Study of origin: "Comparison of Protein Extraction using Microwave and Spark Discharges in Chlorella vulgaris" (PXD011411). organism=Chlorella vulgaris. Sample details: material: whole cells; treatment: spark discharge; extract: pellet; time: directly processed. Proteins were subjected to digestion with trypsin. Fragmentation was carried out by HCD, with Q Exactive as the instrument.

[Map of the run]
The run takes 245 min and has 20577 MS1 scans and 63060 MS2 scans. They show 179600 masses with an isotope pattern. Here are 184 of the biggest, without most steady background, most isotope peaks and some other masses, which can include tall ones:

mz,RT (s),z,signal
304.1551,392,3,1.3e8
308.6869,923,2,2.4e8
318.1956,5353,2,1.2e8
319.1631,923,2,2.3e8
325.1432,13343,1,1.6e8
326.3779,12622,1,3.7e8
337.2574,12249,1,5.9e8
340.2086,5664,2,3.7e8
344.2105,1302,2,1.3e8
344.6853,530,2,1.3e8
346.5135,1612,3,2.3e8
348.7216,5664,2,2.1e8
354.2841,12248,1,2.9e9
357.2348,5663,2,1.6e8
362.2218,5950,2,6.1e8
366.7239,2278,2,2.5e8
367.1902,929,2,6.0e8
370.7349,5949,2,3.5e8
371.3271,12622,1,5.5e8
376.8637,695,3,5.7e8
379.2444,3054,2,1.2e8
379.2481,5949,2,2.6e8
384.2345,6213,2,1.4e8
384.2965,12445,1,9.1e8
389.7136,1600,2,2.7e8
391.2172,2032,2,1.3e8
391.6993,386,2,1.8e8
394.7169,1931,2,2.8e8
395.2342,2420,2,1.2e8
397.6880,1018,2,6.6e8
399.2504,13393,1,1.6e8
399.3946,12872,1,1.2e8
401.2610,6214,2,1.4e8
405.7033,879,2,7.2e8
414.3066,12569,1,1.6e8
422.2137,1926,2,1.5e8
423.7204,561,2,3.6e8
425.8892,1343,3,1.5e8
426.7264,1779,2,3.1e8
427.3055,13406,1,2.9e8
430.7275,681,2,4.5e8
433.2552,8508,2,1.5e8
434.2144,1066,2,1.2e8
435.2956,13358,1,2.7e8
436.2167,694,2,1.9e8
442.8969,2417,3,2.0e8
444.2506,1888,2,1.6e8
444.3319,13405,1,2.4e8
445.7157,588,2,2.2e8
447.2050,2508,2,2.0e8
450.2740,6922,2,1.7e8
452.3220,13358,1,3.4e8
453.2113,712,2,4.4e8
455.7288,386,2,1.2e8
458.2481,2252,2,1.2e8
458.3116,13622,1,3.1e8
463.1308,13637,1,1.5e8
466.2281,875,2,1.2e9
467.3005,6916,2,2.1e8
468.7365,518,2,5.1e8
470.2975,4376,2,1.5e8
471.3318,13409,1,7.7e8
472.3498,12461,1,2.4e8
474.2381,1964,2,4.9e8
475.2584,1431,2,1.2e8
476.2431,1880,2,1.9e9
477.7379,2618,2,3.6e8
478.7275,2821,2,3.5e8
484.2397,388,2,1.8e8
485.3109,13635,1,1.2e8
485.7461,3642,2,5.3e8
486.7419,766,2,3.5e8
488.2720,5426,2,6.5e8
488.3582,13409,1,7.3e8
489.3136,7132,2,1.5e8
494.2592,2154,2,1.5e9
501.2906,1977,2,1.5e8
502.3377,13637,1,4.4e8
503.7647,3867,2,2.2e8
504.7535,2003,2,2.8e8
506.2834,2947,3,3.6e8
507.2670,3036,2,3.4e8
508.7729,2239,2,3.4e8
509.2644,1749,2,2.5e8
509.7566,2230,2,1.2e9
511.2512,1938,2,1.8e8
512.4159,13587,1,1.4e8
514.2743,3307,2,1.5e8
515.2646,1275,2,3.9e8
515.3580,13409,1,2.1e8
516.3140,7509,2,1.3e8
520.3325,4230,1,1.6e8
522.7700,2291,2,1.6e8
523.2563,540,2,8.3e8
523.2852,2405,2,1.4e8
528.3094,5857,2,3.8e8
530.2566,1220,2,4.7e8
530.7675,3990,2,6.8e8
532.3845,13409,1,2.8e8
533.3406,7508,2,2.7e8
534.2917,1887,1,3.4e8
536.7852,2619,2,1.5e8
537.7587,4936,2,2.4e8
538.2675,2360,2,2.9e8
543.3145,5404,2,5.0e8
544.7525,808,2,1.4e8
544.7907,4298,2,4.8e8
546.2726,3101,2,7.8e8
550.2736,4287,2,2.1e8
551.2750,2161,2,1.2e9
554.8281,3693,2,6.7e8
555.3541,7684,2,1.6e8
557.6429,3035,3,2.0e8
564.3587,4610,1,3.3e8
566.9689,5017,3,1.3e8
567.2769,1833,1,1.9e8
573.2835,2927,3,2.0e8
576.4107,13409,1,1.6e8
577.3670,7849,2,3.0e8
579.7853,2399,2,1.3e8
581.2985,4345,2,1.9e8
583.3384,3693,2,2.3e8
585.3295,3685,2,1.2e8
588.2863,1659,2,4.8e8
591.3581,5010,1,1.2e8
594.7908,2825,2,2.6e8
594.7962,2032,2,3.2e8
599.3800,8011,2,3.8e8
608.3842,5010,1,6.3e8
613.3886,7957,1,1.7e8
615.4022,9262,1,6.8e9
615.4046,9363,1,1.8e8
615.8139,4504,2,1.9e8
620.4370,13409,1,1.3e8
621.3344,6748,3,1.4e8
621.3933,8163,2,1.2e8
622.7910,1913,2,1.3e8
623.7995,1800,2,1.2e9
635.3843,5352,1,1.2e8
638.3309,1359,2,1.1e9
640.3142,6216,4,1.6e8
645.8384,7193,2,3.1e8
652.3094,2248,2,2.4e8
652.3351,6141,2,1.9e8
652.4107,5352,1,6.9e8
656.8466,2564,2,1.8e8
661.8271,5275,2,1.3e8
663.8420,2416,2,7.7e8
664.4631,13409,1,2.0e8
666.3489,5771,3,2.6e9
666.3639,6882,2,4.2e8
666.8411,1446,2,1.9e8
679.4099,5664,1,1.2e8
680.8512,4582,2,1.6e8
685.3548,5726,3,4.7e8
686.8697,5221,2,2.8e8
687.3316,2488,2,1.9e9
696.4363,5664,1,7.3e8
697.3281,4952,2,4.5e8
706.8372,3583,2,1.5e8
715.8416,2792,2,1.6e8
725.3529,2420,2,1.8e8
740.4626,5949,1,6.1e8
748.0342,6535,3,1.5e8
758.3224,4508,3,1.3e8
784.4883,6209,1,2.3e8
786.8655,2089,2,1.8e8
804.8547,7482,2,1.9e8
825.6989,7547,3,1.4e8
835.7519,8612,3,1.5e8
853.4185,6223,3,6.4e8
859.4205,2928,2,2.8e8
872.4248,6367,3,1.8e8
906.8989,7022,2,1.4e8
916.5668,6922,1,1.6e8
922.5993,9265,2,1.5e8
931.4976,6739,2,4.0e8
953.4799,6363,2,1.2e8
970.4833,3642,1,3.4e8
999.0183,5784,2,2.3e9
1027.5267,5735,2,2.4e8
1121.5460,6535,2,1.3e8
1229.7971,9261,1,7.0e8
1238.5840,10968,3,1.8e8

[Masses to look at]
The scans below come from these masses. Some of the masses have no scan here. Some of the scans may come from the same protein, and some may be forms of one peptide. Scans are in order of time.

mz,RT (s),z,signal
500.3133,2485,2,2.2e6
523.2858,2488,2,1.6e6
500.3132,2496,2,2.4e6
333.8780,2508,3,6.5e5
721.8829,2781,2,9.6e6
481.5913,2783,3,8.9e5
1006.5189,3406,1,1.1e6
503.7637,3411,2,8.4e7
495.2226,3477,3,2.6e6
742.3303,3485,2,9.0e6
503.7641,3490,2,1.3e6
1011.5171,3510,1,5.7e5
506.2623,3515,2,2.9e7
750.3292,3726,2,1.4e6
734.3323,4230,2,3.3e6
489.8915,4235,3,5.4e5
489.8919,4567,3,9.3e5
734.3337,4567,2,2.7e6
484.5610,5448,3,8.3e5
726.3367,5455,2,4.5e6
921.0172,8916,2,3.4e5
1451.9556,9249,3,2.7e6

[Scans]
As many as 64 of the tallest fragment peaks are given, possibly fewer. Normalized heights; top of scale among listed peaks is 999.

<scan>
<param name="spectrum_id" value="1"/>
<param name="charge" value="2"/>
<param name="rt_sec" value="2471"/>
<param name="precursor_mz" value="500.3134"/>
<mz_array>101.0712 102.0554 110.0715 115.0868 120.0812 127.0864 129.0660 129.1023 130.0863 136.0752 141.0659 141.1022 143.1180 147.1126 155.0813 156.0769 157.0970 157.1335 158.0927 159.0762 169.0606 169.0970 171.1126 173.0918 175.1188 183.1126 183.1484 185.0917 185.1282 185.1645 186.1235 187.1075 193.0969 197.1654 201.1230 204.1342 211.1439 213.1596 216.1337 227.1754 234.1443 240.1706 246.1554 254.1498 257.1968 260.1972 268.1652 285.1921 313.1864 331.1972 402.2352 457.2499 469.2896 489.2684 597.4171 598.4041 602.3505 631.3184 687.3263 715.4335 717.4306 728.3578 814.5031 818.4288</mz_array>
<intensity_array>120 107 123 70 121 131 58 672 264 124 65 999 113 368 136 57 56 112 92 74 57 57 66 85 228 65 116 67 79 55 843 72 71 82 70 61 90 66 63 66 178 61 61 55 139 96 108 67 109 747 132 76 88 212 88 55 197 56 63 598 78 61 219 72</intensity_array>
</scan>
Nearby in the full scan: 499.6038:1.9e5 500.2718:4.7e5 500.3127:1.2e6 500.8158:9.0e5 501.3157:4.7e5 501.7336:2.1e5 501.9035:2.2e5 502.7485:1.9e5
Assignment: (cam)-KVIISAPSK
Confidence: 90%
Other contenders: n/a
Source protein: Glyceraldehyde-3-phosphate dehydrogenase (D9Q98_008926, A0A9D4YTN3)
Ions assigned: y1 (147.1126), y2 (234.1443), y3 (331.1972), y4 (402.2352), y5 (489.2684), y6 (602.3505), y7 (715.4335), y8 (814.5031), b1 (186.1235), b2 (285.1921), y1-H2O (129.1023), y1-NH3 (130.0863), y2-H2O (216.1337), y3-H2O (313.1864), b2-NH3 (268.1652), a2 (257.1968), internal SA-H2O (141.0659), internal AP-CO (141.1022), internal PS-CO (157.0970), internal SA (159.0762), internal AP (169.0970), internal IS-H2O (183.1126), internal PS (185.0917), internal VI-CO (185.1645), internal IS (201.1230), internal VI (213.1596), internal II (227.1754)

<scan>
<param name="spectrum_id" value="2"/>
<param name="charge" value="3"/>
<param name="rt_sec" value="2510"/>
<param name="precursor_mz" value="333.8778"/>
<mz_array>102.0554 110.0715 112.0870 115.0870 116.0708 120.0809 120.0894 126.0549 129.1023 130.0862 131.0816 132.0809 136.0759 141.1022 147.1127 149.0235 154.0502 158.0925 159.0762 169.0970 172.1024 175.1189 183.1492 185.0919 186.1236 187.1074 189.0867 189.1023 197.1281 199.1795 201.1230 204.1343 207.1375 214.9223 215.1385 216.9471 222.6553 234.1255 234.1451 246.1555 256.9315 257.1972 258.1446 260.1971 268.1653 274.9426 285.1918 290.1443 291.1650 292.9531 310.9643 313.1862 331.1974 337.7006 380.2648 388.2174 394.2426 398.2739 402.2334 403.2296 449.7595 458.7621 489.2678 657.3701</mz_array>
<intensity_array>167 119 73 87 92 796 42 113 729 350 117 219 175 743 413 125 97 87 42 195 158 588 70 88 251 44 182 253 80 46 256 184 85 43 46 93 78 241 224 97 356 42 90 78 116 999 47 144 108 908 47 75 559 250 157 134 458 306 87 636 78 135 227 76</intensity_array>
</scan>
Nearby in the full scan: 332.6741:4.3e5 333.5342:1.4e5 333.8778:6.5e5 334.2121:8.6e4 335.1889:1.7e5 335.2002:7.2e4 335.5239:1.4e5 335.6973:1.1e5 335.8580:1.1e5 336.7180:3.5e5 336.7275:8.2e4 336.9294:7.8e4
The same neutral mass as scan 1, at another charge. Shared peaks include scan 1's b1, b2, y1, y2, y3, y4 and y5.
Assignment: (cam)-KVIISAPSK
Confidence: 75%
Other contenders: K(cam)VIISAPSK [15%]
Source protein: Glyceraldehyde-3-phosphate dehydrogenase (D9Q98_008926, A0A9D4YTN3)
Ions assigned, assuming the first: y1 (147.1127), y2 (234.1451), y3 (331.1974), y4 (402.2334), y5 (489.2678), b1 (186.1236), b2 (285.1918), b3 (398.2739), y1-H2O (129.1023), y1-NH3 (130.0862), y3-H2O (313.1862), b2-NH3 (268.1653), b3-H2O (380.2648), a2 (257.1972)

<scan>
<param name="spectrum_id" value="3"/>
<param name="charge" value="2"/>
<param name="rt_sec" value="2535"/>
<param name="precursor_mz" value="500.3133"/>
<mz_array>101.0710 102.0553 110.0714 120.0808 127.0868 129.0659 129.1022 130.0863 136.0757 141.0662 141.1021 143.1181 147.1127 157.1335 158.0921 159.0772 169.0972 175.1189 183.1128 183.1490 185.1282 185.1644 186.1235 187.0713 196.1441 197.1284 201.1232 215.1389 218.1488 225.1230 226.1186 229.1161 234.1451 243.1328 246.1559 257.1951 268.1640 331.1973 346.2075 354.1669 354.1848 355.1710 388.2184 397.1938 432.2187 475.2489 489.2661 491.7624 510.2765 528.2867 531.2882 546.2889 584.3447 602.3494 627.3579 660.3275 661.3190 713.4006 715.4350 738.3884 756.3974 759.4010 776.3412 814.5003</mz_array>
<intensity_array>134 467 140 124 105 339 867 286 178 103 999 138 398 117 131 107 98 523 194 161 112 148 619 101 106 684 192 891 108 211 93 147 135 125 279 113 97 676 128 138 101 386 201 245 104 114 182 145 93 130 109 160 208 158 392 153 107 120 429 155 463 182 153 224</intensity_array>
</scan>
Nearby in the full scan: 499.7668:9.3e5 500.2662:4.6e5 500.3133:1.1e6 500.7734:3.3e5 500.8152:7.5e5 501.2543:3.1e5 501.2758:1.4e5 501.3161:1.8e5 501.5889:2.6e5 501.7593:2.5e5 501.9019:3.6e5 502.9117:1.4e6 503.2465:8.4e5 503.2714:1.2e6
Same precursor as scan 1. Recurring here: that scan's b1, y1, y2, y3, y5, y6, y7 and y8.
Assignment: (cam)-KVIISAPSK
Confidence: 80%
Other contenders: K(cam)VIISAPSK [5%]
Source protein: Glyceraldehyde-3-phosphate dehydrogenase (D9Q98_008926, A0A9D4YTN3)
Ions assigned, assuming the first: y1 (147.1127), y2 (234.1451), y3 (331.1973), y5 (489.2661), y6 (602.3494), y7 (715.4350), y8 (814.5003), b1 (186.1235), y1-H2O (129.1022), y1-NH3 (130.0863), y6-H2O (584.3447), b2-NH3 (268.1640), a2 (257.1951)

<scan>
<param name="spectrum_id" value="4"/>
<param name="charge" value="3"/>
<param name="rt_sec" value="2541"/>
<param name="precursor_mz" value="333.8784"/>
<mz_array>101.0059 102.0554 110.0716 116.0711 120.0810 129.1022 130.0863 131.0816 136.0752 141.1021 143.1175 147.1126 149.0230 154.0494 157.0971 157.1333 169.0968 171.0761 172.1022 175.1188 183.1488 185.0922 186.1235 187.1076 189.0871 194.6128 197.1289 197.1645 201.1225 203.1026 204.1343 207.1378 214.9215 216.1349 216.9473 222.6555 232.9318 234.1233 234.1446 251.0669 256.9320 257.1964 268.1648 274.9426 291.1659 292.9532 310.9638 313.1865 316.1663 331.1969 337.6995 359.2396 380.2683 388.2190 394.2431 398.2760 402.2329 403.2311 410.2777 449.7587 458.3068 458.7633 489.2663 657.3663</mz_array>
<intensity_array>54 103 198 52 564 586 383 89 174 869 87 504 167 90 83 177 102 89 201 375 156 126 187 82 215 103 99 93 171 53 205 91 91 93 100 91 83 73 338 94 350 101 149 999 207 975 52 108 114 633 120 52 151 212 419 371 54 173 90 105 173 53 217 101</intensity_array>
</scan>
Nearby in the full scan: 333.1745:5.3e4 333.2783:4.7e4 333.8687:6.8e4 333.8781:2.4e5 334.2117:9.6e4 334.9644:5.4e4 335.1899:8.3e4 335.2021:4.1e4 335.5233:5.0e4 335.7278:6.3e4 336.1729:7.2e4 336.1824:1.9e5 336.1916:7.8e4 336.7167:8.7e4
Same neutral mass as scan 1, at another charge. Shared peaks include scan 1's b1, y1, y2, y3, y4 and y5.
Assignment: (cam)-KVIISAPSK
Confidence: 80%
Other contenders: K(cam)VIISAPSK [10%]
Source protein: Glyceraldehyde-3-phosphate dehydrogenase (D9Q98_008926, A0A9D4YTN3)
Ions assigned, assuming the first: y1 (147.1126), y2 (234.1446), y3 (331.1969), y4 (402.2329), y5 (489.2663), b1 (186.1235), b3 (398.2760), y1-H2O (129.1022), y1-NH3 (130.0863), y2-H2O (216.1349), y3-H2O (313.1865), y3-H2O²⁺ (157.0971), b2-NH3 (268.1648), b3-H2O (380.2683), a2 (257.1964)

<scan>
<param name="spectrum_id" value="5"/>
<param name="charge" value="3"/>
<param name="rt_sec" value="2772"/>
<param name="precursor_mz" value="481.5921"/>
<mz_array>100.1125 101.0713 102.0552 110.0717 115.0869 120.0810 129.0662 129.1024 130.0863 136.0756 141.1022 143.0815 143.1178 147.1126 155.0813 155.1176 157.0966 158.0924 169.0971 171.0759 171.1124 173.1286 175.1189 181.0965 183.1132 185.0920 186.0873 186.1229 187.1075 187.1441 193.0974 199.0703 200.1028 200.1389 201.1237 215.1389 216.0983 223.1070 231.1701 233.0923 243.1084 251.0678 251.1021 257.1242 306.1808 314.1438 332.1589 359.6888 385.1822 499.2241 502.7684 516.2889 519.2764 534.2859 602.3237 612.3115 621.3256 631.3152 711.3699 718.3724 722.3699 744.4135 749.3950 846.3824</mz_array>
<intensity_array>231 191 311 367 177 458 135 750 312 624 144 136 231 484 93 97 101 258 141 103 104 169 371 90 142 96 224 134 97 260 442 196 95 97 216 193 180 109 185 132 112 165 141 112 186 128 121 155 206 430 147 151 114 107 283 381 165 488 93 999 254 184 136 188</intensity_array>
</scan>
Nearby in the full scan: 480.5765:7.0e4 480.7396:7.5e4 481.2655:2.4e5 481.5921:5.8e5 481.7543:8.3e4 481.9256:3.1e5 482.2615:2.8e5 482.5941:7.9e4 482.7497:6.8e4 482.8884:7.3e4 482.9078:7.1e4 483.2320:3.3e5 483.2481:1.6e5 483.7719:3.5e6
Assignment: (cam)-GAAQNIIPSSTGAAK
Confidence: 75%
Other contenders: n/a
Source protein: Glyceraldehyde-3-phosphate dehydrogenase (D9Q98_008926, A0A9D4YTN3), if the peptide is right
Ions assigned: y1 (147.1126), y6 (534.2859), y7 (621.3256), y8 (718.3724), y8²⁺ (359.6888), b2 (186.0873), b3 (257.1242), b4 (385.1822), b5 (499.2241), b6 (612.3115), y1-H2O (129.1024), y1-NH3 (130.0863), y2-H2O (200.1389), y2-NH3 (201.1237), a2 (158.0924), internal GAA (200.1028), internal AQN (314.1438), imm(Q) (101.0713)

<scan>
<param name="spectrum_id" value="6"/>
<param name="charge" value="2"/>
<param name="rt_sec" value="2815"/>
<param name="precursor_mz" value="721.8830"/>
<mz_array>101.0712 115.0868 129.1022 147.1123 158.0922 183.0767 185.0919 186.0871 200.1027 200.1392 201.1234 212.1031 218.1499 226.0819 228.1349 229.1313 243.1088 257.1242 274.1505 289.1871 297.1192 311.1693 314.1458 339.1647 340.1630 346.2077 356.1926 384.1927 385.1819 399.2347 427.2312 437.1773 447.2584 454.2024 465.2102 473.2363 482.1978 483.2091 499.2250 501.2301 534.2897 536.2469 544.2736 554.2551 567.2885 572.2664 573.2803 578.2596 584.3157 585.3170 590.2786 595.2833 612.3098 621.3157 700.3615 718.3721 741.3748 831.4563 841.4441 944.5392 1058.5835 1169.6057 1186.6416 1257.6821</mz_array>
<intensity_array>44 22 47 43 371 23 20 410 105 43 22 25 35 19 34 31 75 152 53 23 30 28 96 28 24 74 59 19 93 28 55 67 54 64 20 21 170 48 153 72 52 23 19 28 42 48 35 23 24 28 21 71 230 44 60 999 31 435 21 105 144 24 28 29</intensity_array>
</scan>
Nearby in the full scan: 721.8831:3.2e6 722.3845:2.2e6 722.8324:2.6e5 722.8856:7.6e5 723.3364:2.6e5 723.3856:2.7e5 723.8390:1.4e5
Assignment: (cam)-GAAQNIIPSSTGAAK
Confidence: 70%
Other contenders: n/a
Source protein: Glyceraldehyde-3-phosphate dehydrogenase (D9Q98_008926, A0A9D4YTN3), if the peptide is right
Ions assigned: y1 (147.1123), y2 (218.1499), y3 (289.1871), y4 (346.2077), y5 (447.2584), y6 (534.2897), y7 (621.3157), y8 (718.3721), y9 (831.4563), y10 (944.5392), y11 (1058.5835), y12 (1186.6416), y13 (1257.6821), b2 (186.0871), b3 (257.1242), b4 (385.1819), b5 (499.2250), b6 (612.3098), y1-H2O (129.1022), y2-H2O (200.1392), y2-NH3 (201.1234), y8-H2O (700.3615), y12-NH3 (1169.6057), y12-NH3²⁺ (585.3170), b5-NH3 (482.1978), b6-NH3 (595.2833), a2 (158.0922), a3 (229.1313), a6 (584.3157), internal PS (185.0919), internal AQ (200.1027), internal NI (228.1349), internal QN (243.1088), internal AQN (314.1458), internal QNI (356.1926), internal AQNI (427.2312), internal PSSTGA (501.2301), imm(Q) (101.0712)

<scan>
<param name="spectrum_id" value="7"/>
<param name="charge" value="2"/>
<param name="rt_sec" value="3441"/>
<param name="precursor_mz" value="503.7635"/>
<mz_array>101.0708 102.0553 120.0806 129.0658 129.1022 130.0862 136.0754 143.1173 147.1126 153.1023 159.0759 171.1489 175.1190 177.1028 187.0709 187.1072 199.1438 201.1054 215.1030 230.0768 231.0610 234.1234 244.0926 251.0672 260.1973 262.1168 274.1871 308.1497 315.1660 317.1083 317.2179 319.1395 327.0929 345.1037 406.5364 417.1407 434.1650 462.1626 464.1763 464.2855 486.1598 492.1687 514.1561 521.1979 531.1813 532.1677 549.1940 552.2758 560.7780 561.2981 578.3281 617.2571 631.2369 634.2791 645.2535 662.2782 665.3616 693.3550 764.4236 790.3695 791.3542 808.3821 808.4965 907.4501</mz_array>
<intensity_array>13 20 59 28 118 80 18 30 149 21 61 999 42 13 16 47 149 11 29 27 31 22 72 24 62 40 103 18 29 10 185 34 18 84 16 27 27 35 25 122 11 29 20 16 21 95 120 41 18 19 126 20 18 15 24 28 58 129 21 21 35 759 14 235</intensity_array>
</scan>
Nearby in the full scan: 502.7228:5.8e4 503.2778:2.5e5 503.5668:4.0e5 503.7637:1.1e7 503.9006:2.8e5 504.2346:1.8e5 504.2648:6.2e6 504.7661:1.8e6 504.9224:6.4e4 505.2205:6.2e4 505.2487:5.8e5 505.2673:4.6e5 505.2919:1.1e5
Assignment: VVDDNFGIK
Confidence: 99%
Other contenders: n/a
Source protein: Glyceraldehyde-3-phosphate dehydrogenase (D9Q98_008926, A0A9D4YTN3)
Ions assigned: y1 (147.1126), y2 (260.1973), y3 (317.2179), y4 (464.2855), y5 (578.3281), y6 (693.3550), y7 (808.3821), y8 (907.4501), b2 (199.1438), y1-H2O (129.1022), y1-NH3 (130.0862), y5-NH3 (561.2981), y7-H2O (790.3695), y7-NH3 (791.3542), a2 (171.1489), internal VD-CO (187.1072), internal VD (215.1030), internal DN (230.0768), internal DD (231.0610), internal NF-CO (234.1234), internal NF (262.1168), internal NFG (319.1395), internal DDN (345.1037), internal DNFG (434.1650), internal DDNF (492.1687), imm(F) (120.0806)

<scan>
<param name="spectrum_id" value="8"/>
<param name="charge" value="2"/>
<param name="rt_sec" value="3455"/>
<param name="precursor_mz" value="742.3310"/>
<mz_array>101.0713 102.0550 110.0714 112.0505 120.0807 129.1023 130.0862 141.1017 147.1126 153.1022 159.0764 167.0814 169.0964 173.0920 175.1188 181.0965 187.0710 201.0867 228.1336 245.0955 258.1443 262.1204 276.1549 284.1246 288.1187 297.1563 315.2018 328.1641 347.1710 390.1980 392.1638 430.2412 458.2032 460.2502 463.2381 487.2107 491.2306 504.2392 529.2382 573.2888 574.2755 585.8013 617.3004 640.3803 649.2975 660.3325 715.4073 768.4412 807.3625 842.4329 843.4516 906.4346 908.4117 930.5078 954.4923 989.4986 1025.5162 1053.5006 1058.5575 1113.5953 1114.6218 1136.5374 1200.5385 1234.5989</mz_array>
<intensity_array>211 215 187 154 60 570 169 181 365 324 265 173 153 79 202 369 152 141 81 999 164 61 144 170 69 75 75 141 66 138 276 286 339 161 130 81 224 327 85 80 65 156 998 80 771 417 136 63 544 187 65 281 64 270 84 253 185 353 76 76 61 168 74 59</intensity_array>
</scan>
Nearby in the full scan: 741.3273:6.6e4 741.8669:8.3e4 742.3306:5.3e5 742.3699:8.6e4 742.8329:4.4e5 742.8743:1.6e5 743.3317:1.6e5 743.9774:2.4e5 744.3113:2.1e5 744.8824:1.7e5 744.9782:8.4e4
Assignment: DAPM(ox)FVM(ox)GVNNEK
Confidence: 99%
Other contenders: n/a
Source protein: Glyceraldehyde-3-phosphate dehydrogenase (D9Q98_008926, A0A9D4YTN3)
Ions assigned: y1 (147.1126), y2 (276.1549), y3 (390.1980), y4 (504.2392), y6 (660.3325), y7 (807.3625), y8 (906.4346), y9 (1053.5006), y10 (1200.5385), y11²⁺ (649.2975), b2 (187.0710), b3 (284.1246), y1-H2O (129.1023), y1-NH3 (130.0862), y2-H2O (258.1443), y4-NH3 (487.2107), y8-CH4SO (842.4329), y9-CH4SO (989.4986), y10-CH4SO (1136.5374), y11-CH4SO²⁺ (617.3004), a2 (159.0764), internal PM(ox)F (392.1638), internal PM(ox)FV (491.2306), imm(E) (102.0550), imm(F) (120.0807)

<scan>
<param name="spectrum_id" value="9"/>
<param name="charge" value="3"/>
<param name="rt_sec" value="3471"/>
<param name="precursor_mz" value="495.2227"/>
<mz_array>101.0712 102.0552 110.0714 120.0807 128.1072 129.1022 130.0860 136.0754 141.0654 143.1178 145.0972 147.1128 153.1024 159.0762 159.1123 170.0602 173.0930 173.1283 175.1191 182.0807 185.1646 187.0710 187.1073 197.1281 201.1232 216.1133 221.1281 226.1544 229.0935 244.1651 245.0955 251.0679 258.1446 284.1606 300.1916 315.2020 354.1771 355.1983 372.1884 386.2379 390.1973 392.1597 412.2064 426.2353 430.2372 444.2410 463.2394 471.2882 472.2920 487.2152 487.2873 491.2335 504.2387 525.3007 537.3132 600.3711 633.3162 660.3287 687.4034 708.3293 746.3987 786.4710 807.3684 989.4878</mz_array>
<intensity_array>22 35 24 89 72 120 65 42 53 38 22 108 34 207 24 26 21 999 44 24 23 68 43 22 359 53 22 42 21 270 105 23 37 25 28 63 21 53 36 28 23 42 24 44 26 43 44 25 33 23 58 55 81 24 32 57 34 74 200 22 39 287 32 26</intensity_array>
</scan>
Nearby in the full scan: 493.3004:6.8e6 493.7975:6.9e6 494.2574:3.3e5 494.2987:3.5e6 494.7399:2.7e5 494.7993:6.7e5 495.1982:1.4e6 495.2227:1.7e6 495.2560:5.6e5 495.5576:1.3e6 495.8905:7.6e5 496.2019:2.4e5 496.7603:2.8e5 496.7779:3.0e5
The same neutral mass as scan 8, in a different charge state and at about the same time. Recurring here: that scan's b2, y1, y3, y4, y6 and y7.
Assignment: DAPM(ox)FVM(ox)GVNNEK
Confidence: 99%
Other contenders: n/a
Source protein: Glyceraldehyde-3-phosphate dehydrogenase (D9Q98_008926, A0A9D4YTN3)
Ions assigned: y1 (147.1128), y3 (390.1973), y4 (504.2387), y6 (660.3287), y7 (807.3684), b2 (187.0710), y1-H2O (129.1022), y1-NH3 (130.0860), y2-H2O (258.1446), y3-H2O (372.1884), y4-NH3 (487.2152), a2 (159.0762), imm(E) (102.0552), imm(F) (120.0807)
Probably mixed in: SIVSLTAAPK, charge 2, m/z 493.80; its peaks: b2 (201.1232), y2 (244.1651), b3 (300.1916), y3 (315.2020), y4 (386.2379), y5 (487.2873), y6 (600.3711), y7 (687.4034), y8 (786.4710)

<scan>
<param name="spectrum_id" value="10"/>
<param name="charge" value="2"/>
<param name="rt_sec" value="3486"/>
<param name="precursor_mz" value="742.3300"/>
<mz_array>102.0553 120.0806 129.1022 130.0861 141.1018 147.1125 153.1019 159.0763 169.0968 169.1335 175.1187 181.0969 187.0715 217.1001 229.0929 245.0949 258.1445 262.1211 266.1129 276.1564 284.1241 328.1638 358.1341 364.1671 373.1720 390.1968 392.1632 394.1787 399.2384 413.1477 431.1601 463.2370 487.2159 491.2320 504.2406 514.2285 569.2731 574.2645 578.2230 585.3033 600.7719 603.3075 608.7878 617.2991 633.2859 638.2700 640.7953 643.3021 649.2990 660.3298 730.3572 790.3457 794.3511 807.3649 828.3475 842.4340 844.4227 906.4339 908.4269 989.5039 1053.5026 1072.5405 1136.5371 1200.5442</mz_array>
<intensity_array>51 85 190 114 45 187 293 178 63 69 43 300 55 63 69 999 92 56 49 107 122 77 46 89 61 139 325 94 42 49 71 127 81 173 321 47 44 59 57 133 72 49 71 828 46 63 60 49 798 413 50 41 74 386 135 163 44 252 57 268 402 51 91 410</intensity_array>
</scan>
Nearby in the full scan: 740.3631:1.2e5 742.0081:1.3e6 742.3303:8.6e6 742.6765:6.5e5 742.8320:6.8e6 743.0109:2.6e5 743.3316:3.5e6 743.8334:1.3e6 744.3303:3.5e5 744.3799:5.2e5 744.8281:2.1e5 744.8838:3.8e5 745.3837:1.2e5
The same neutral mass as scan 9, in a different charge state and at about the same time. Recurring here: scan 9's b2, y1, y3, y4, y6 and y7.
Assignment: DAPM(ox)FVM(ox)GVNNEK
Confidence: 99%
Other contenders: n/a
Source protein: Glyceraldehyde-3-phosphate dehydrogenase (D9Q98_008926, A0A9D4YTN3)
Ions assigned: y1 (147.1125), y2 (276.1564), y3 (390.1968), y4 (504.2406), y5 (603.3075), y6 (660.3298), y7 (807.3649), y8 (906.4339), y9 (1053.5026), y10 (1200.5442), y10²⁺ (600.7719), y11²⁺ (649.2990), b2 (187.0715), b3 (284.1241), b4 (431.1601), b5 (578.2230), y1-H2O (129.1022), y1-NH3 (130.0861), y2-H2O (258.1445), y3-NH3 (373.1720), y4-NH3 (487.2159), y5-H2O (585.3033), y6-NH3 (643.3021), y7-NH3 (790.3457), y8-CH4SO (842.4340), y9-CH4SO (989.5039), y10-CH4SO (1136.5371), y11-CH4SO²⁺ (617.2991), b3-H2O (266.1129), b4-H2O (413.1477), b5-CH4SO (514.2285), a2 (159.0763), internal AP-CO (141.1018), internal AP (169.0968), internal PM(ox)-CO (217.1001), internal NN (229.0929), internal PM(ox) (245.0949), internal VNN (328.1638), internal NNE (358.1341), internal PM(ox)F (392.1632), internal M(ox)FV (394.1787), internal PM(ox)FV (491.2320), internal PM(ox)FVM(ox) (638.2700), imm(E) (102.0553), imm(F) (120.0806)

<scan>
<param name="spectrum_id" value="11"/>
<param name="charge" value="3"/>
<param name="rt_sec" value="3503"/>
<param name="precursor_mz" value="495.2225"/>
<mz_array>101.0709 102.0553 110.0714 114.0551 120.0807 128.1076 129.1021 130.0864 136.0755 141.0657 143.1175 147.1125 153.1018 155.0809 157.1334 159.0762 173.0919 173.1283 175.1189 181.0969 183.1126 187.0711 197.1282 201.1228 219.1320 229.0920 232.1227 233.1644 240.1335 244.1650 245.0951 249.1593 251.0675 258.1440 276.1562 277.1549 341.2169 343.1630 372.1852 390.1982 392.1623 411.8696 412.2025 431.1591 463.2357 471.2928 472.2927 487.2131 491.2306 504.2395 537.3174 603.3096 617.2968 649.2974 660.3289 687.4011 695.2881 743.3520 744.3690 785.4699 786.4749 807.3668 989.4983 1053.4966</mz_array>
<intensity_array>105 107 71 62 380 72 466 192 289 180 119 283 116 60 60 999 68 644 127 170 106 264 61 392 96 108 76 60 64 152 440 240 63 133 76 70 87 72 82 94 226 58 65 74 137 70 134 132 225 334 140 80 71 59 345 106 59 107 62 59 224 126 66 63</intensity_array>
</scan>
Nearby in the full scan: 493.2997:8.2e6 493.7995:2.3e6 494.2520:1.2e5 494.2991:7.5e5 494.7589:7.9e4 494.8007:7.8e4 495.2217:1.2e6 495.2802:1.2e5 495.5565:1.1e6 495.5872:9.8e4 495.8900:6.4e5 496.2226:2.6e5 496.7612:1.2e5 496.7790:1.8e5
Same neutral mass as scan 10, in a different charge state and at about the same time. The peaks in common include that scan's y2, y3, y4, y5, y6, y7, y9 and y11²⁺.
Assignment: DAPM(ox)FVM(ox)GVNNEK
Confidence: 99%
Other contenders: n/a
Source protein: Glyceraldehyde-3-phosphate dehydrogenase (D9Q98_008926, A0A9D4YTN3)
Ions assigned: y1 (147.1125), y2 (276.1562), y3 (390.1982), y4 (504.2395), y5 (603.3096), y6 (660.3289), y7 (807.3668), y9 (1053.4966), y11²⁺ (649.2974), b2 (187.0711), b4 (431.1591), y1-H2O (129.1021), y1-NH3 (130.0864), y2-H2O (258.1440), y3-H2O (372.1852), y4-NH3 (487.2131), y9-CH4SO (989.4983), y11-CH4SO²⁺ (617.2968), a2 (159.0762), internal PM(ox)F (392.1623), internal PM(ox)FV (491.2306), internal PM(ox)FVM(ox)G (695.2881), imm(E) (102.0553), imm(F) (120.0807)

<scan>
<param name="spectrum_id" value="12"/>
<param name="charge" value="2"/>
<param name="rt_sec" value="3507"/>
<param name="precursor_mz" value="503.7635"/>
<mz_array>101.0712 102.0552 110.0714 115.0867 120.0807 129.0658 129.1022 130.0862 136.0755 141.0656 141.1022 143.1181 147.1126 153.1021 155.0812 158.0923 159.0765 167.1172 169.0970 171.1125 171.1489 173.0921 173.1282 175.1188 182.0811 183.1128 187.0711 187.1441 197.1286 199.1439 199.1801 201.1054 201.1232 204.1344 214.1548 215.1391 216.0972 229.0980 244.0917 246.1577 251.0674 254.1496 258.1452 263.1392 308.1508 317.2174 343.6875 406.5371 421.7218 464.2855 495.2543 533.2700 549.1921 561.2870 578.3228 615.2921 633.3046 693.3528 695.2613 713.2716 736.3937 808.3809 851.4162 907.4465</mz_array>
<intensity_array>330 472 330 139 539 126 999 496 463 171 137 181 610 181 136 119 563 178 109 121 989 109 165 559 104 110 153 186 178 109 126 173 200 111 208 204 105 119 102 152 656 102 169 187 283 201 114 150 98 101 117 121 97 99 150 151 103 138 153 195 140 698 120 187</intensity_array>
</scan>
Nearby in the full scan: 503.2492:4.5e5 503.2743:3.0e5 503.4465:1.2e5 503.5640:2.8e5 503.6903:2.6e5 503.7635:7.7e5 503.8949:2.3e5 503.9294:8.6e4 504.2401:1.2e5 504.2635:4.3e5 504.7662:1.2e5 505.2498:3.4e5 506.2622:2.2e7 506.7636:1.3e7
The same precursor as scan 7. Shared peaks include that scan's b2, y1, y3, y4, y5, y6, y7 and y8.
Assignment: VVDDNFGIK
Confidence: 99%
Other contenders: n/a
Source protein: Glyceraldehyde-3-phosphate dehydrogenase (D9Q98_008926, A0A9D4YTN3)
Ions assigned: y1 (147.1126), y3 (317.2174), y4 (464.2855), y5 (578.3228), y6 (693.3528), y7 (808.3809), y8 (907.4465), b2 (199.1439), y1-H2O (129.1022), y1-NH3 (130.0862), a2 (171.1489), parent-NH3²⁺ (495.2543), imm(F) (120.0807)

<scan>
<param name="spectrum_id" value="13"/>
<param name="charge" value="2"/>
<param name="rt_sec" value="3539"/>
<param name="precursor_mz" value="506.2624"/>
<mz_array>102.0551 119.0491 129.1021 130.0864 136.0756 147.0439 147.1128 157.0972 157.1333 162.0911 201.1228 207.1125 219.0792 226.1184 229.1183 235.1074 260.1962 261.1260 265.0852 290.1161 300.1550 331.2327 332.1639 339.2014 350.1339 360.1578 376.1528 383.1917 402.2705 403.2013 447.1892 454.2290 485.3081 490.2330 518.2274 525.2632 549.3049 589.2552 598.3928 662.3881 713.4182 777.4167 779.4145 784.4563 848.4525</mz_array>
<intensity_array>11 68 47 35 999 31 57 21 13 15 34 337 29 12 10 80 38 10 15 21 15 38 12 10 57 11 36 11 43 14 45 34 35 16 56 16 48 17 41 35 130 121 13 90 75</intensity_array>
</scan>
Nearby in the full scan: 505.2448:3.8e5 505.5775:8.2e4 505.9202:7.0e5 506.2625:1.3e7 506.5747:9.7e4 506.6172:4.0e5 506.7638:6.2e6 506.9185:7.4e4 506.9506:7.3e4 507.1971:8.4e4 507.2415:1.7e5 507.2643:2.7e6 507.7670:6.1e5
Assignment: YADIM(ox)AALK
Confidence: 99%
Other contenders: n/a
Source protein: Glyceraldehyde-3-phosphate dehydrogenase (D9Q98_008926, A0A9D4YTN3)
Ions assigned: y1 (147.1128), y2 (260.1962), y3 (331.2327), y4 (402.2705), y5 (549.3049), y6 (662.3881), y7 (777.4167), y8 (848.4525), b2 (235.1074), b3 (350.1339), y1-H2O (129.1021), y1-NH3 (130.0864), y5-CH4SO (485.3081), y6-CH4SO (598.3928), y7-CH4SO (713.4182), y8-CH4SO (784.4563), a2 (207.1125), internal DI-CO (201.1228), internal M(ox)A (219.0792), internal DI (229.1183), internal IM(ox) (261.1260), internal M(ox)AA (290.1161), internal ADI (300.1550), internal IM(ox)A (332.1639), internal DIM(ox) (376.1528), internal IM(ox)AA (403.2013), internal ADIM(ox) (447.1892), imm(Y) (136.0756)

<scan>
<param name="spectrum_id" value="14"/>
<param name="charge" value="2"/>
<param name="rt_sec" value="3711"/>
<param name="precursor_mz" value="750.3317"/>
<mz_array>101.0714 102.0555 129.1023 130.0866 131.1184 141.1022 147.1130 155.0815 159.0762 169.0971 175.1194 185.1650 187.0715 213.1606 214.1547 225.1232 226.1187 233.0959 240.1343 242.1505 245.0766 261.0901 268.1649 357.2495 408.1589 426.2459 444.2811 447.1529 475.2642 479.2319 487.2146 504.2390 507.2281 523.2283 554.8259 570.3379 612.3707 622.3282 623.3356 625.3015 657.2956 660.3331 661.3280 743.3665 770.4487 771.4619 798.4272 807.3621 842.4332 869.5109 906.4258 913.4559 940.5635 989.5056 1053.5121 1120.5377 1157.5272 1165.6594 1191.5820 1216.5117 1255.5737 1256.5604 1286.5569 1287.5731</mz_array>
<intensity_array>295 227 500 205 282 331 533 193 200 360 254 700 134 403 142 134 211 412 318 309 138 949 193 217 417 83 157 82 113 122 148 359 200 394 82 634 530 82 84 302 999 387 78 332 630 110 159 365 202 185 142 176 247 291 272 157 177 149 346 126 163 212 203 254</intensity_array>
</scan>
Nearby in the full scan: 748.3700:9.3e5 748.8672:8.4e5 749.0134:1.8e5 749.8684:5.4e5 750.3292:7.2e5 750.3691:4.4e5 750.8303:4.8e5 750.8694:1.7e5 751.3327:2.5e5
Relative to scan 8, the neutral mass is about 16.00 Da heavier. Recurring here: scan 8's b2, y1, y4, y6, y7, y8 and y9. Shifted by that mass, divided by the ion's charge: that scan's y11²⁺ to 657.2956.
Assignment: DAPM(diox)FVM(ox)GVNNEK
Confidence: 90%
Other contenders: n/a
Source protein: Glyceraldehyde-3-phosphate dehydrogenase (D9Q98_008926, A0A9D4YTN3)
Ions assigned: y1 (147.1130), y4 (504.2390), y6 (660.3331), y7 (807.3621), y8 (906.4258), y9 (1053.5121), y10 (1216.5117), y11²⁺ (657.2956), b2 (187.0715), b4 (447.1529), y1-H2O (129.1023), y1-NH3 (130.0866), y4-NH3 (487.2146), y7-CH4SO (743.3665), y8-CH4SO (842.4332), y9-CH4SO (989.5056), a2 (159.0762), internal PM(diox)F (408.1589), internal PM(diox)FV (507.2281), imm(E) (102.0555)

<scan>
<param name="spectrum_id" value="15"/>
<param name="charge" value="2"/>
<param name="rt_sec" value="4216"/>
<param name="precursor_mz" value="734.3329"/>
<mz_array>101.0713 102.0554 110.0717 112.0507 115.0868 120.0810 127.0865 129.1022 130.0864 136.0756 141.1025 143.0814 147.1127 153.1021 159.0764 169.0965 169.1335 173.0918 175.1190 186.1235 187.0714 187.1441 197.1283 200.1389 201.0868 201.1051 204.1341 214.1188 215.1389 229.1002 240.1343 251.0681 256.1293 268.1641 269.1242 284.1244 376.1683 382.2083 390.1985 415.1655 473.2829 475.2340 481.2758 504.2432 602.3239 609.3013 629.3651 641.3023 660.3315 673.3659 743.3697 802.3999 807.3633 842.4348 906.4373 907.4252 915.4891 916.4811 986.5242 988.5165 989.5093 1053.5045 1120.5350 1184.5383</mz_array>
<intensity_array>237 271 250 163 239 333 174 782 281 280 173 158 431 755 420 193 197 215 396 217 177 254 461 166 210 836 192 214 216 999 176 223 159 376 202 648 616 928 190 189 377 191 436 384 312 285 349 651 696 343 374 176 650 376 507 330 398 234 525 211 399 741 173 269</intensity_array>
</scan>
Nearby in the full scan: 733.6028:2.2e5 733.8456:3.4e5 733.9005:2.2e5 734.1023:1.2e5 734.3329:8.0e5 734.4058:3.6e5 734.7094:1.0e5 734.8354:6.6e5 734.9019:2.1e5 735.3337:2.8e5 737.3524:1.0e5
Compared with scan 10, this peptide measures about 15.99 Da lighter. Recurring here: that scan's b3, y1, y3, y4, y6, y7, y8 and y9. Moved by the same mass, divided by the ion's charge: scan 10's b4 to 415.1655, y10 to 1184.5383, y11²⁺ to 641.3023.
Assignment: DAPMFVM(ox)GVNNEK
Confidence: 99%
Other contenders: n/a
Source protein: Glyceraldehyde-3-phosphate dehydrogenase (D9Q98_008926, A0A9D4YTN3)
Ions assigned: y1 (147.1127), y3 (390.1985), y4 (504.2432), y6 (660.3315), y7 (807.3633), y8 (906.4373), y9 (1053.5045), y10 (1184.5383), y11²⁺ (641.3023), b2 (187.0714), b3 (284.1244), b4 (415.1655), y1-H2O (129.1022), y1-NH3 (130.0864), y7-CH4SO (743.3697), y8-CH4SO (842.4348), y9-CH4SO (989.5093), y11-CH4SO²⁺ (609.3013), a2 (159.0764), a3 (256.1293), internal PMF (376.1683), internal PMFV (475.2340), imm(E) (102.0554), imm(F) (120.0810)

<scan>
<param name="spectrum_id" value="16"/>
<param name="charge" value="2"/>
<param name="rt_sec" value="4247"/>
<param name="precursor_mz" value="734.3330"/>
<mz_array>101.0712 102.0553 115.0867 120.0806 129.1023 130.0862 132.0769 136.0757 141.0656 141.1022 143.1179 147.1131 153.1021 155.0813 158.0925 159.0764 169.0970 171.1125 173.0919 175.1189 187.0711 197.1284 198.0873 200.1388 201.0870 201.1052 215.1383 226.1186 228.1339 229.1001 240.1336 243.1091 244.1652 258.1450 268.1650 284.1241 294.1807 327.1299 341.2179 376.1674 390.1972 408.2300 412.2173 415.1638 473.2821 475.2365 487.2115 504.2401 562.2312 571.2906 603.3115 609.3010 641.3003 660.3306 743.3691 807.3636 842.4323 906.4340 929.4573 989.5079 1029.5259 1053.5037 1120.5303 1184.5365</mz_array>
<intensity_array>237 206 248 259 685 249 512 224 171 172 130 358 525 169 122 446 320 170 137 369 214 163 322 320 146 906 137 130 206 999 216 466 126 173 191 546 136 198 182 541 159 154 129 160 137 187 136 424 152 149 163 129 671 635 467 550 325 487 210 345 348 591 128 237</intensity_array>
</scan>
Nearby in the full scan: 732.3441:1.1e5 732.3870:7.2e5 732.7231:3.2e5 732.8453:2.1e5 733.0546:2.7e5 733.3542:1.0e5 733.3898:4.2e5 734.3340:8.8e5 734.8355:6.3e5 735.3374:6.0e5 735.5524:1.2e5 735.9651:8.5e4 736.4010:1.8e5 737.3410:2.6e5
Same precursor as scan 15. The peaks in common include that scan's y3, y4, y6, y7, y8, y9, y10 and y11²⁺.
Assignment: DAPMFVM(ox)GVNNEK
Confidence: 99%
Other contenders: n/a
Source protein: Glyceraldehyde-3-phosphate dehydrogenase (D9Q98_008926, A0A9D4YTN3)
Ions assigned: y1 (147.1131), y3 (390.1972), y4 (504.2401), y5 (603.3115), y6 (660.3306), y7 (807.3636), y8 (906.4340), y9 (1053.5037), y10 (1184.5365), y11²⁺ (641.3003), b2 (187.0711), b3 (284.1241), b4 (415.1638), b5 (562.2312), y1-H2O (129.1023), y1-NH3 (130.0862), y2-H2O (258.1450), y4-NH3 (487.2115), y7-CH4SO (743.3691), y8-CH4SO (842.4323), y9-CH4SO (989.5079), y11-CH4SO²⁺ (609.3010), a2 (159.0764), internal PMF (376.1674), internal PMFV (475.2365), imm(E) (102.0553), imm(F) (120.0806)

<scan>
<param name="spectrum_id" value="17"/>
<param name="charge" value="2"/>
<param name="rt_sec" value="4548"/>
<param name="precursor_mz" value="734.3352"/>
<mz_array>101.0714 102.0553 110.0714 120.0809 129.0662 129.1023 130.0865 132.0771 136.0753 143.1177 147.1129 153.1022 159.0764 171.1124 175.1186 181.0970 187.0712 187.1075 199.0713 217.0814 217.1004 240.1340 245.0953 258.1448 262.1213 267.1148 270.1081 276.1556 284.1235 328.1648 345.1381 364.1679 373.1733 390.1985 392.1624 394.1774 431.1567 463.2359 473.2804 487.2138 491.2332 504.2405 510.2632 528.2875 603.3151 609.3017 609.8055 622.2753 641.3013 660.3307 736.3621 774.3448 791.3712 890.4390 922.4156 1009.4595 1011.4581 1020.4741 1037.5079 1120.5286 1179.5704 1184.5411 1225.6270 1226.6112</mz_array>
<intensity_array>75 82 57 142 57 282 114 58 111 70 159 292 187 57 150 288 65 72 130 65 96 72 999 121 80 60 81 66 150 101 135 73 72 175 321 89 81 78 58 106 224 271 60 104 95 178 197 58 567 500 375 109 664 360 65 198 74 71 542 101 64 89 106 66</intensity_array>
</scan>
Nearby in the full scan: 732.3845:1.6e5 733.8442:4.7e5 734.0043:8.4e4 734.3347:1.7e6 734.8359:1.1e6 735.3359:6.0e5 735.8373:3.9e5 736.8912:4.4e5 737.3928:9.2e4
The same precursor as scan 16, but 5 min later. A modification may sit on another residue here, which would move the fragments between the two sites. Shared peaks include scan 16's b3, y1, y3, y4, y5, y6, y10 and y11²⁺.
Assignment: DAPM(ox)FVMGVNNEK
Confidence: 99%
Other contenders: n/a
Source protein: Glyceraldehyde-3-phosphate dehydrogenase (D9Q98_008926, A0A9D4YTN3)
Ions assigned: y1 (147.1129), y2 (276.1556), y3 (390.1985), y4 (504.2405), y5 (603.3151), y6 (660.3307), y7 (791.3712), y8 (890.4390), y9 (1037.5079), y10 (1184.5411), y11²⁺ (641.3013), b2 (187.0712), b3 (284.1235), b4 (431.1567), y1-H2O (129.1023), y1-NH3 (130.0865), y2-H2O (258.1448), y3-NH3 (373.1733), y4-NH3 (487.2138), y7-NH3 (774.3448), y9-NH3 (1020.4741), y11-CH4SO²⁺ (609.3017), a2 (159.0764), internal PM(ox)-CO (217.1004), internal PM(ox) (245.0953), internal PM(ox)F (392.1624), internal M(ox)FV (394.1774), internal PM(ox)FV (491.2332), internal PM(ox)FVM (622.2753), imm(E) (102.0553), imm(F) (120.0809), y11-CH4SO²⁺ M+1 (609.8055)

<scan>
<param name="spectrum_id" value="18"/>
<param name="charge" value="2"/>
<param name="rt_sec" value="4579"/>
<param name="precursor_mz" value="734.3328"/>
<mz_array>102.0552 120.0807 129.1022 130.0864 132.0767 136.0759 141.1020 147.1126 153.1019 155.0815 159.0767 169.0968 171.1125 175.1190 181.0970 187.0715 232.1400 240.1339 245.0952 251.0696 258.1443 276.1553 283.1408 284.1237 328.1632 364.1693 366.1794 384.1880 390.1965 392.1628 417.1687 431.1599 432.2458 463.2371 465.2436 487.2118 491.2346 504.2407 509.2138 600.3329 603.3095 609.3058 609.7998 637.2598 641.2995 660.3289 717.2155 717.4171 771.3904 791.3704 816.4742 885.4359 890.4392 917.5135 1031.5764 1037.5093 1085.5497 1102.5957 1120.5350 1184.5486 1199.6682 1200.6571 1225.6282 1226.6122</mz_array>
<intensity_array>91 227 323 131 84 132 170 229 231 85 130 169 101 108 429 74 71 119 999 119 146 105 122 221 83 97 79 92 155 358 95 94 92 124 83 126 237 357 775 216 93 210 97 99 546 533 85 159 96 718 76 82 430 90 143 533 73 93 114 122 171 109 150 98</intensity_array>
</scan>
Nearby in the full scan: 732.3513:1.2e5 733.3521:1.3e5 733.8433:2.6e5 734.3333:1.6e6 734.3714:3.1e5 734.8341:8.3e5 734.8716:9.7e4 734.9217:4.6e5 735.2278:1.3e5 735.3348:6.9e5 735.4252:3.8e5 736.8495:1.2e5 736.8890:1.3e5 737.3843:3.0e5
The same precursor as scan 15, but 6 min later. A modification may sit on another residue here, which would move the fragments between the two sites. The peaks in common include scan 15's b2, b3, y1, y3, y4, y6, y10 and y11²⁺.
Assignment: DAPM(ox)FVMGVNNEK
Confidence: 99%
Other contenders: n/a
Source protein: Glyceraldehyde-3-phosphate dehydrogenase (D9Q98_008926, A0A9D4YTN3)
Ions assigned: y1 (147.1126), y2 (276.1553), y3 (390.1965), y4 (504.2407), y5 (603.3095), y6 (660.3289), y7 (791.3704), y8 (890.4392), y9 (1037.5093), y10 (1184.5486), y11²⁺ (641.2995), b2 (187.0715), b3 (284.1237), b4 (431.1599), y1-H2O (129.1022), y1-NH3 (130.0864), y2-H2O (258.1443), y4-NH3 (487.2118), y11-CH4SO²⁺ (609.3058), a2 (159.0767), internal VNN (328.1632), internal PM(ox)F (392.1628), internal PM(ox)FV (491.2346), imm(E) (102.0552), imm(F) (120.0807)
Probably mixed in: LGVPANTVSVVGVEK, charge 2, m/z 734.92; its peaks: b2 (171.1125), y4 (432.2458), y7 (717.4171), y10 (1031.5764), y12 (1199.6682)

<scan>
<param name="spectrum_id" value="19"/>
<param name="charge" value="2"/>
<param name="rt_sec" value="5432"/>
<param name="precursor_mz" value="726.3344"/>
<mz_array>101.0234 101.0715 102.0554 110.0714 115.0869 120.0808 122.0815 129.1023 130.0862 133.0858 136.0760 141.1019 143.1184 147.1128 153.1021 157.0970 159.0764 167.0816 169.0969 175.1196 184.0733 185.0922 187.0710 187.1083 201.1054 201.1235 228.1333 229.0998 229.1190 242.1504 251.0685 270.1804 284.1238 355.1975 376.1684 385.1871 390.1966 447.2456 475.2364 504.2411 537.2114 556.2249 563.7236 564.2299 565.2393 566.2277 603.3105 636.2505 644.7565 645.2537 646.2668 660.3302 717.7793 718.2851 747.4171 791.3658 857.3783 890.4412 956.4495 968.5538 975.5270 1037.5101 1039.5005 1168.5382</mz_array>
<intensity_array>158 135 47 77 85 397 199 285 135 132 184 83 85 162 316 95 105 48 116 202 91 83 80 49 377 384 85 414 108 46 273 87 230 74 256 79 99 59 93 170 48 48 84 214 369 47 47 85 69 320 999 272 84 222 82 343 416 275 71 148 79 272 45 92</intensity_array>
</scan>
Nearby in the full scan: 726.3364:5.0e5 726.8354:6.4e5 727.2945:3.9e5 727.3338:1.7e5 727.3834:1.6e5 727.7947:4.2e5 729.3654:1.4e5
Compared with scan 18, the neutral mass is about 16.00 Da lighter. Recurring here: scan 18's y1, y3, y4, y5, y6, y7, y8 and y9. Shifted by that mass: that scan's y10 to 1168.5382.
Assignment: DAPMFVMGVNNEK
Confidence: 99%
Other contenders: n/a
Source protein: Glyceraldehyde-3-phosphate dehydrogenase (D9Q98_008926, A0A9D4YTN3)
Ions assigned: y1 (147.1128), y3 (390.1966), y4 (504.2411), y5 (603.3105), y6 (660.3302), y7 (791.3658), y8 (890.4412), y9 (1037.5101), y10 (1168.5382), b2 (187.0710), b3 (284.1238), y1-H2O (129.1023), y1-NH3 (130.0862), a2 (159.0764), internal PMF (376.1684), internal PMFV (475.2364), imm(E) (102.0554), imm(F) (120.0808)

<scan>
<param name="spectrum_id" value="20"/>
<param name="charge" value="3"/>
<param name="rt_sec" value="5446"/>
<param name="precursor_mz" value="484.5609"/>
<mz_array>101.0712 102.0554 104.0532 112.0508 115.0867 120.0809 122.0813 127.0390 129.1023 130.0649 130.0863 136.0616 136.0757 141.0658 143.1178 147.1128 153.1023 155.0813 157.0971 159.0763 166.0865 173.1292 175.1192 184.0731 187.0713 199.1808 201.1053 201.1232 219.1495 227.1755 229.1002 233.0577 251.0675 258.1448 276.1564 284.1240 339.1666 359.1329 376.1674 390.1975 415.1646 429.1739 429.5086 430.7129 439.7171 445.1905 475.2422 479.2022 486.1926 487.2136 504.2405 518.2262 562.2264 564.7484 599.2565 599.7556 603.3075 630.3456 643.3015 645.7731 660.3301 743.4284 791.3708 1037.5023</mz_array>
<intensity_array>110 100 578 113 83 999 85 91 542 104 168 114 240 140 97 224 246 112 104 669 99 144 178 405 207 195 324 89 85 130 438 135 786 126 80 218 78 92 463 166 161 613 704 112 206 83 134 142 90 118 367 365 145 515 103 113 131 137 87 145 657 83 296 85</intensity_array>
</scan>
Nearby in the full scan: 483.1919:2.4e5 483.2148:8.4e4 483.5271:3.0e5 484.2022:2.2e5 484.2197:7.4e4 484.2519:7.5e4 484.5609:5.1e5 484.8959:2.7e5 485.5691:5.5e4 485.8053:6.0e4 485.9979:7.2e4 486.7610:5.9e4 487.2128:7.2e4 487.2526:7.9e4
The same neutral mass as scan 19, in a different charge state and at about the same time. Recurring here: that scan's b3, y1, y3, y4, y5, y6, y7 and y9.
Assignment: DAPMFVMGVNNEK
Confidence: 99%
Other contenders: n/a
Source protein: Glyceraldehyde-3-phosphate dehydrogenase (D9Q98_008926, A0A9D4YTN3)
Ions assigned: y1 (147.1128), y2 (276.1564), y3 (390.1975), y4 (504.2405), y5 (603.3075), y6 (660.3301), y7 (791.3708), y9 (1037.5023), b2 (187.0713), b3 (284.1240), b4 (415.1646), b5 (562.2264), y1-H2O (129.1023), y1-NH3 (130.0863), y2-H2O (258.1448), y4-NH3 (487.2136), a2 (159.0763), internal PMF (376.1674), imm(E) (102.0554), imm(M) (104.0532), imm(F) (120.0809)

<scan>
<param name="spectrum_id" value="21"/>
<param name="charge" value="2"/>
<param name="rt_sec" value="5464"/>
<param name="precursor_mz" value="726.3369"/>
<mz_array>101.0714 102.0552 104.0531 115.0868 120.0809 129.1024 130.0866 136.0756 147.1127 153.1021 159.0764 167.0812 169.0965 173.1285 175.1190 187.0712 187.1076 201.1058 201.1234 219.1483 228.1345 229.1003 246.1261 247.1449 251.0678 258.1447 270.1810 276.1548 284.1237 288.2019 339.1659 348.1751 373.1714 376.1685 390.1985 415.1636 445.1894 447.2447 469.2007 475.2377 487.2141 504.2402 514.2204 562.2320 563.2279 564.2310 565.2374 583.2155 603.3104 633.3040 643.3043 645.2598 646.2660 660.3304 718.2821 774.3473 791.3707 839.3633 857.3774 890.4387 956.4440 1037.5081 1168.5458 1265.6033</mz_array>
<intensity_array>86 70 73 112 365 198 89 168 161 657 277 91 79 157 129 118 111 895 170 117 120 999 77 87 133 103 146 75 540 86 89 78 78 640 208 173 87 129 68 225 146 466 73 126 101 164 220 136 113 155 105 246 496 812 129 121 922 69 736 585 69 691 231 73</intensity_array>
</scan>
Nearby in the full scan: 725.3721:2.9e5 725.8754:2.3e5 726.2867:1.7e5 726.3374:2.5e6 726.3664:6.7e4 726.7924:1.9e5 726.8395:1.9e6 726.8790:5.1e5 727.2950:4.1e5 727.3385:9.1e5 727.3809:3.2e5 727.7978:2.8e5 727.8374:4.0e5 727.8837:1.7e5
The same neutral mass as scan 20, at another charge and at about the same time. Shared peaks include that scan's y1, y2, y3, y4, y5, y6, y7 and y9.
Assignment: DAPMFVMGVNNEK
Confidence: 99%
Other contenders: n/a
Source protein: Glyceraldehyde-3-phosphate dehydrogenase (D9Q98_008926, A0A9D4YTN3)
Ions assigned: y1 (147.1127), y2 (276.1548), y3 (390.1985), y4 (504.2402), y5 (603.3104), y6 (660.3304), y7 (791.3707), y8 (890.4387), y9 (1037.5081), y10 (1168.5458), y11 (1265.6033), y11²⁺ (633.3040), b2 (187.0712), b3 (284.1237), b4 (415.1636), b5 (562.2320), y1-H2O (129.1024), y1-NH3 (130.0866), y2-H2O (258.1447), y3-NH3 (373.1714), y4-NH3 (487.2141), y6-NH3 (643.3043), y7-NH3 (774.3473), a2 (159.0764), internal AP (169.0965), internal PM-CO (201.1058), internal FV-CO (219.1483), internal PM (229.1003), internal FV (247.1449), internal PMF (376.1685), internal PMFV (475.2377), imm(E) (102.0552), imm(M) (104.0531), imm(F) (120.0809)

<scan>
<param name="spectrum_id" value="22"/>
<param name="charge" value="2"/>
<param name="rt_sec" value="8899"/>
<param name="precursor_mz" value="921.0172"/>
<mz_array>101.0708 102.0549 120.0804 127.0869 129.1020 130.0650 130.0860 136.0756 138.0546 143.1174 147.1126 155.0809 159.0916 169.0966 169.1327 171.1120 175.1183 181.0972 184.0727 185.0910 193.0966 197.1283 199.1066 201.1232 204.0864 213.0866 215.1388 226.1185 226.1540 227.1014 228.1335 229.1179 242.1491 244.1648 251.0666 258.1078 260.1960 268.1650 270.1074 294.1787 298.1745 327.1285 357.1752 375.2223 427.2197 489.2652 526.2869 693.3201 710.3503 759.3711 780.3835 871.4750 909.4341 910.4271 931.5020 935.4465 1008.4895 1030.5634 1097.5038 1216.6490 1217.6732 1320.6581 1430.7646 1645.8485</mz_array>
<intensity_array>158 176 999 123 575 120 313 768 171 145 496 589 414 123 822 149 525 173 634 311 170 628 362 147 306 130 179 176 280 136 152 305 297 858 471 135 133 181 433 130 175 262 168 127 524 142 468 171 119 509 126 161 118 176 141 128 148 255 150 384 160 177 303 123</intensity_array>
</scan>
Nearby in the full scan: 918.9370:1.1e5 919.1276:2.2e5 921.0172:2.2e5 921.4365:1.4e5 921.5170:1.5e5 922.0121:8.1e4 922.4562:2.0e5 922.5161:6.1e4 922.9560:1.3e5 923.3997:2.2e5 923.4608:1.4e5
Assignment: VPTLDVSVVDLTLNLDK
Confidence: 99%
Other contenders: n/a
Source protein: Glyceraldehyde-3-phosphate dehydrogenase (D9Q98_008926, A0A9D4YTN3)
Ions assigned: y1 (147.1126), y3 (375.2223), y4 (489.2652), y8 (931.5020), y9 (1030.5634), y13 (1430.7646), y16²⁺ (871.4750), b2 (197.1283), b3 (298.1745), b5 (526.2869), y1-H2O (129.1020), y1-NH3 (130.0860), a2 (169.1327), internal PTLD (427.2197)

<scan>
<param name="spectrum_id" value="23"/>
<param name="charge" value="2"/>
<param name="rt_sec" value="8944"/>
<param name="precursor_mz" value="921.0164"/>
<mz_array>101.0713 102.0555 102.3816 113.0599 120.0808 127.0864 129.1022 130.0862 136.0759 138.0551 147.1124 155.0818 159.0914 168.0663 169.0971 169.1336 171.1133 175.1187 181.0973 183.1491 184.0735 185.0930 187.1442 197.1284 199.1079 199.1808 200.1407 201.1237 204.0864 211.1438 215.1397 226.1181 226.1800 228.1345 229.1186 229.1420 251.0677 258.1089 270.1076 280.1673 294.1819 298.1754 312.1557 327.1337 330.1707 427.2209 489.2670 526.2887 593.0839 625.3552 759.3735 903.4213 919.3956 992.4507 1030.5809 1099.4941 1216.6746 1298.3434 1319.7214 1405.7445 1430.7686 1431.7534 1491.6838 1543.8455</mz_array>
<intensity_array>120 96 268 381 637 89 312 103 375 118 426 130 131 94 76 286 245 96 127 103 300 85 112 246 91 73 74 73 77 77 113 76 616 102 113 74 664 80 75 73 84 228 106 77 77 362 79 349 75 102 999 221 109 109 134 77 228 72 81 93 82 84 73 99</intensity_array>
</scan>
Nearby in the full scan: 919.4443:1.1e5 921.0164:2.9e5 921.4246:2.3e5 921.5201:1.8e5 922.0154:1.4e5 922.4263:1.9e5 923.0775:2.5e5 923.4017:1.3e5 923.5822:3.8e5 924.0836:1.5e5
Same precursor as scan 22. Recurring here: scan 22's b2, b3, b5, y1, y4, y9 and y13.
Assignment: VPTLDVSVVDLTLNLDK
Confidence: 99%
Other contenders: n/a
Source protein: Glyceraldehyde-3-phosphate dehydrogenase (D9Q98_008926, A0A9D4YTN3)
Ions assigned: y1 (147.1124), y4 (489.2670), y9 (1030.5809), y11 (1216.6746), y13 (1430.7686), y14 (1543.8455), b2 (197.1284), b3 (298.1754), b5 (526.2887), b6 (625.3552), y1-H2O (129.1022), y1-NH3 (130.0862), b3-H2O (280.1673), a2 (169.1336), internal PTLD (427.2209)

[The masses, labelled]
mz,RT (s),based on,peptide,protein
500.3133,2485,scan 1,(cam)-KVIISAPSK,Glyceraldehyde-3-phosphate dehydrogenase (A0A9D4YTN3)
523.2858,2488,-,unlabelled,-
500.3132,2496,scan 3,(cam)-KVIISAPSK (site uncertain),Glyceraldehyde-3-phosphate dehydrogenase (A0A9D4YTN3)
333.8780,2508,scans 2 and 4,(cam)-KVIISAPSK (site uncertain),Glyceraldehyde-3-phosphate dehydrogenase (A0A9D4YTN3)
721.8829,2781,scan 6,(cam)-GAAQNIIPSSTGAAK (uncertain),"Glyceraldehyde-3-phosphate dehydrogenase (A0A9D4YTN3), if the peptide is right"
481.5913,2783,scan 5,(cam)-GAAQNIIPSSTGAAK (uncertain),"Glyceraldehyde-3-phosphate dehydrogenase (A0A9D4YTN3), if the peptide is right"
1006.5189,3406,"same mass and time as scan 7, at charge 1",VVDDNFGIK,Glyceraldehyde-3-phosphate dehydrogenase (A0A9D4YTN3)
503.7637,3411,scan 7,VVDDNFGIK,Glyceraldehyde-3-phosphate dehydrogenase (A0A9D4YTN3)
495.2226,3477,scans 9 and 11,DAPM(ox)FVM(ox)GVNNEK,Glyceraldehyde-3-phosphate dehydrogenase (A0A9D4YTN3)
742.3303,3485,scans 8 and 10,DAPM(ox)FVM(ox)GVNNEK,Glyceraldehyde-3-phosphate dehydrogenase (A0A9D4YTN3)
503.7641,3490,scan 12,VVDDNFGIK,Glyceraldehyde-3-phosphate dehydrogenase (A0A9D4YTN3)
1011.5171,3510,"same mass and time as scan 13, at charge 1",YADIM(ox)AALK,Glyceraldehyde-3-phosphate dehydrogenase (A0A9D4YTN3)
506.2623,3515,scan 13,YADIM(ox)AALK,Glyceraldehyde-3-phosphate dehydrogenase (A0A9D4YTN3)
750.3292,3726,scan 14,DAPM(diox)FVM(ox)GVNNEK,Glyceraldehyde-3-phosphate dehydrogenase (A0A9D4YTN3)
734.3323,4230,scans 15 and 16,DAPMFVM(ox)GVNNEK,Glyceraldehyde-3-phosphate dehydrogenase (A0A9D4YTN3)
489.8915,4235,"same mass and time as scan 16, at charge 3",DAPMFVM(ox)GVNNEK,Glyceraldehyde-3-phosphate dehydrogenase (A0A9D4YTN3)
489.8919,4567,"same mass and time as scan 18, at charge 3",DAPM(ox)FVMGVNNEK,Glyceraldehyde-3-phosphate dehydrogenase (A0A9D4YTN3)
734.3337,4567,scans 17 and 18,DAPM(ox)FVMGVNNEK,Glyceraldehyde-3-phosphate dehydrogenase (A0A9D4YTN3)
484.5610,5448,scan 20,DAPMFVMGVNNEK,Glyceraldehyde-3-phosphate dehydrogenase (A0A9D4YTN3)
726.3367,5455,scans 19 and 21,DAPMFVMGVNNEK,Glyceraldehyde-3-phosphate dehydrogenase (A0A9D4YTN3)
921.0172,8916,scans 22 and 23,VPTLDVSVVDLTLNLDK,Glyceraldehyde-3-phosphate dehydrogenase (A0A9D4YTN3)
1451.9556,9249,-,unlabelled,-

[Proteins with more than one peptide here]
- Scans 1, 2, 3, 4, 7, 8, 9, 10, 11, 12, 13, 14, 15, 16, 17, 18, 19, 20, 21, 22 and 23: 5 peptides of Glyceraldehyde-3-phosphate dehydrogenase (D9Q98_008926, A0A9D4YTN3). These scans cover residues 118-139, 164-172, 236-252 and 256-264 of its 337 residues. Scans 5 and 6 may belong here too.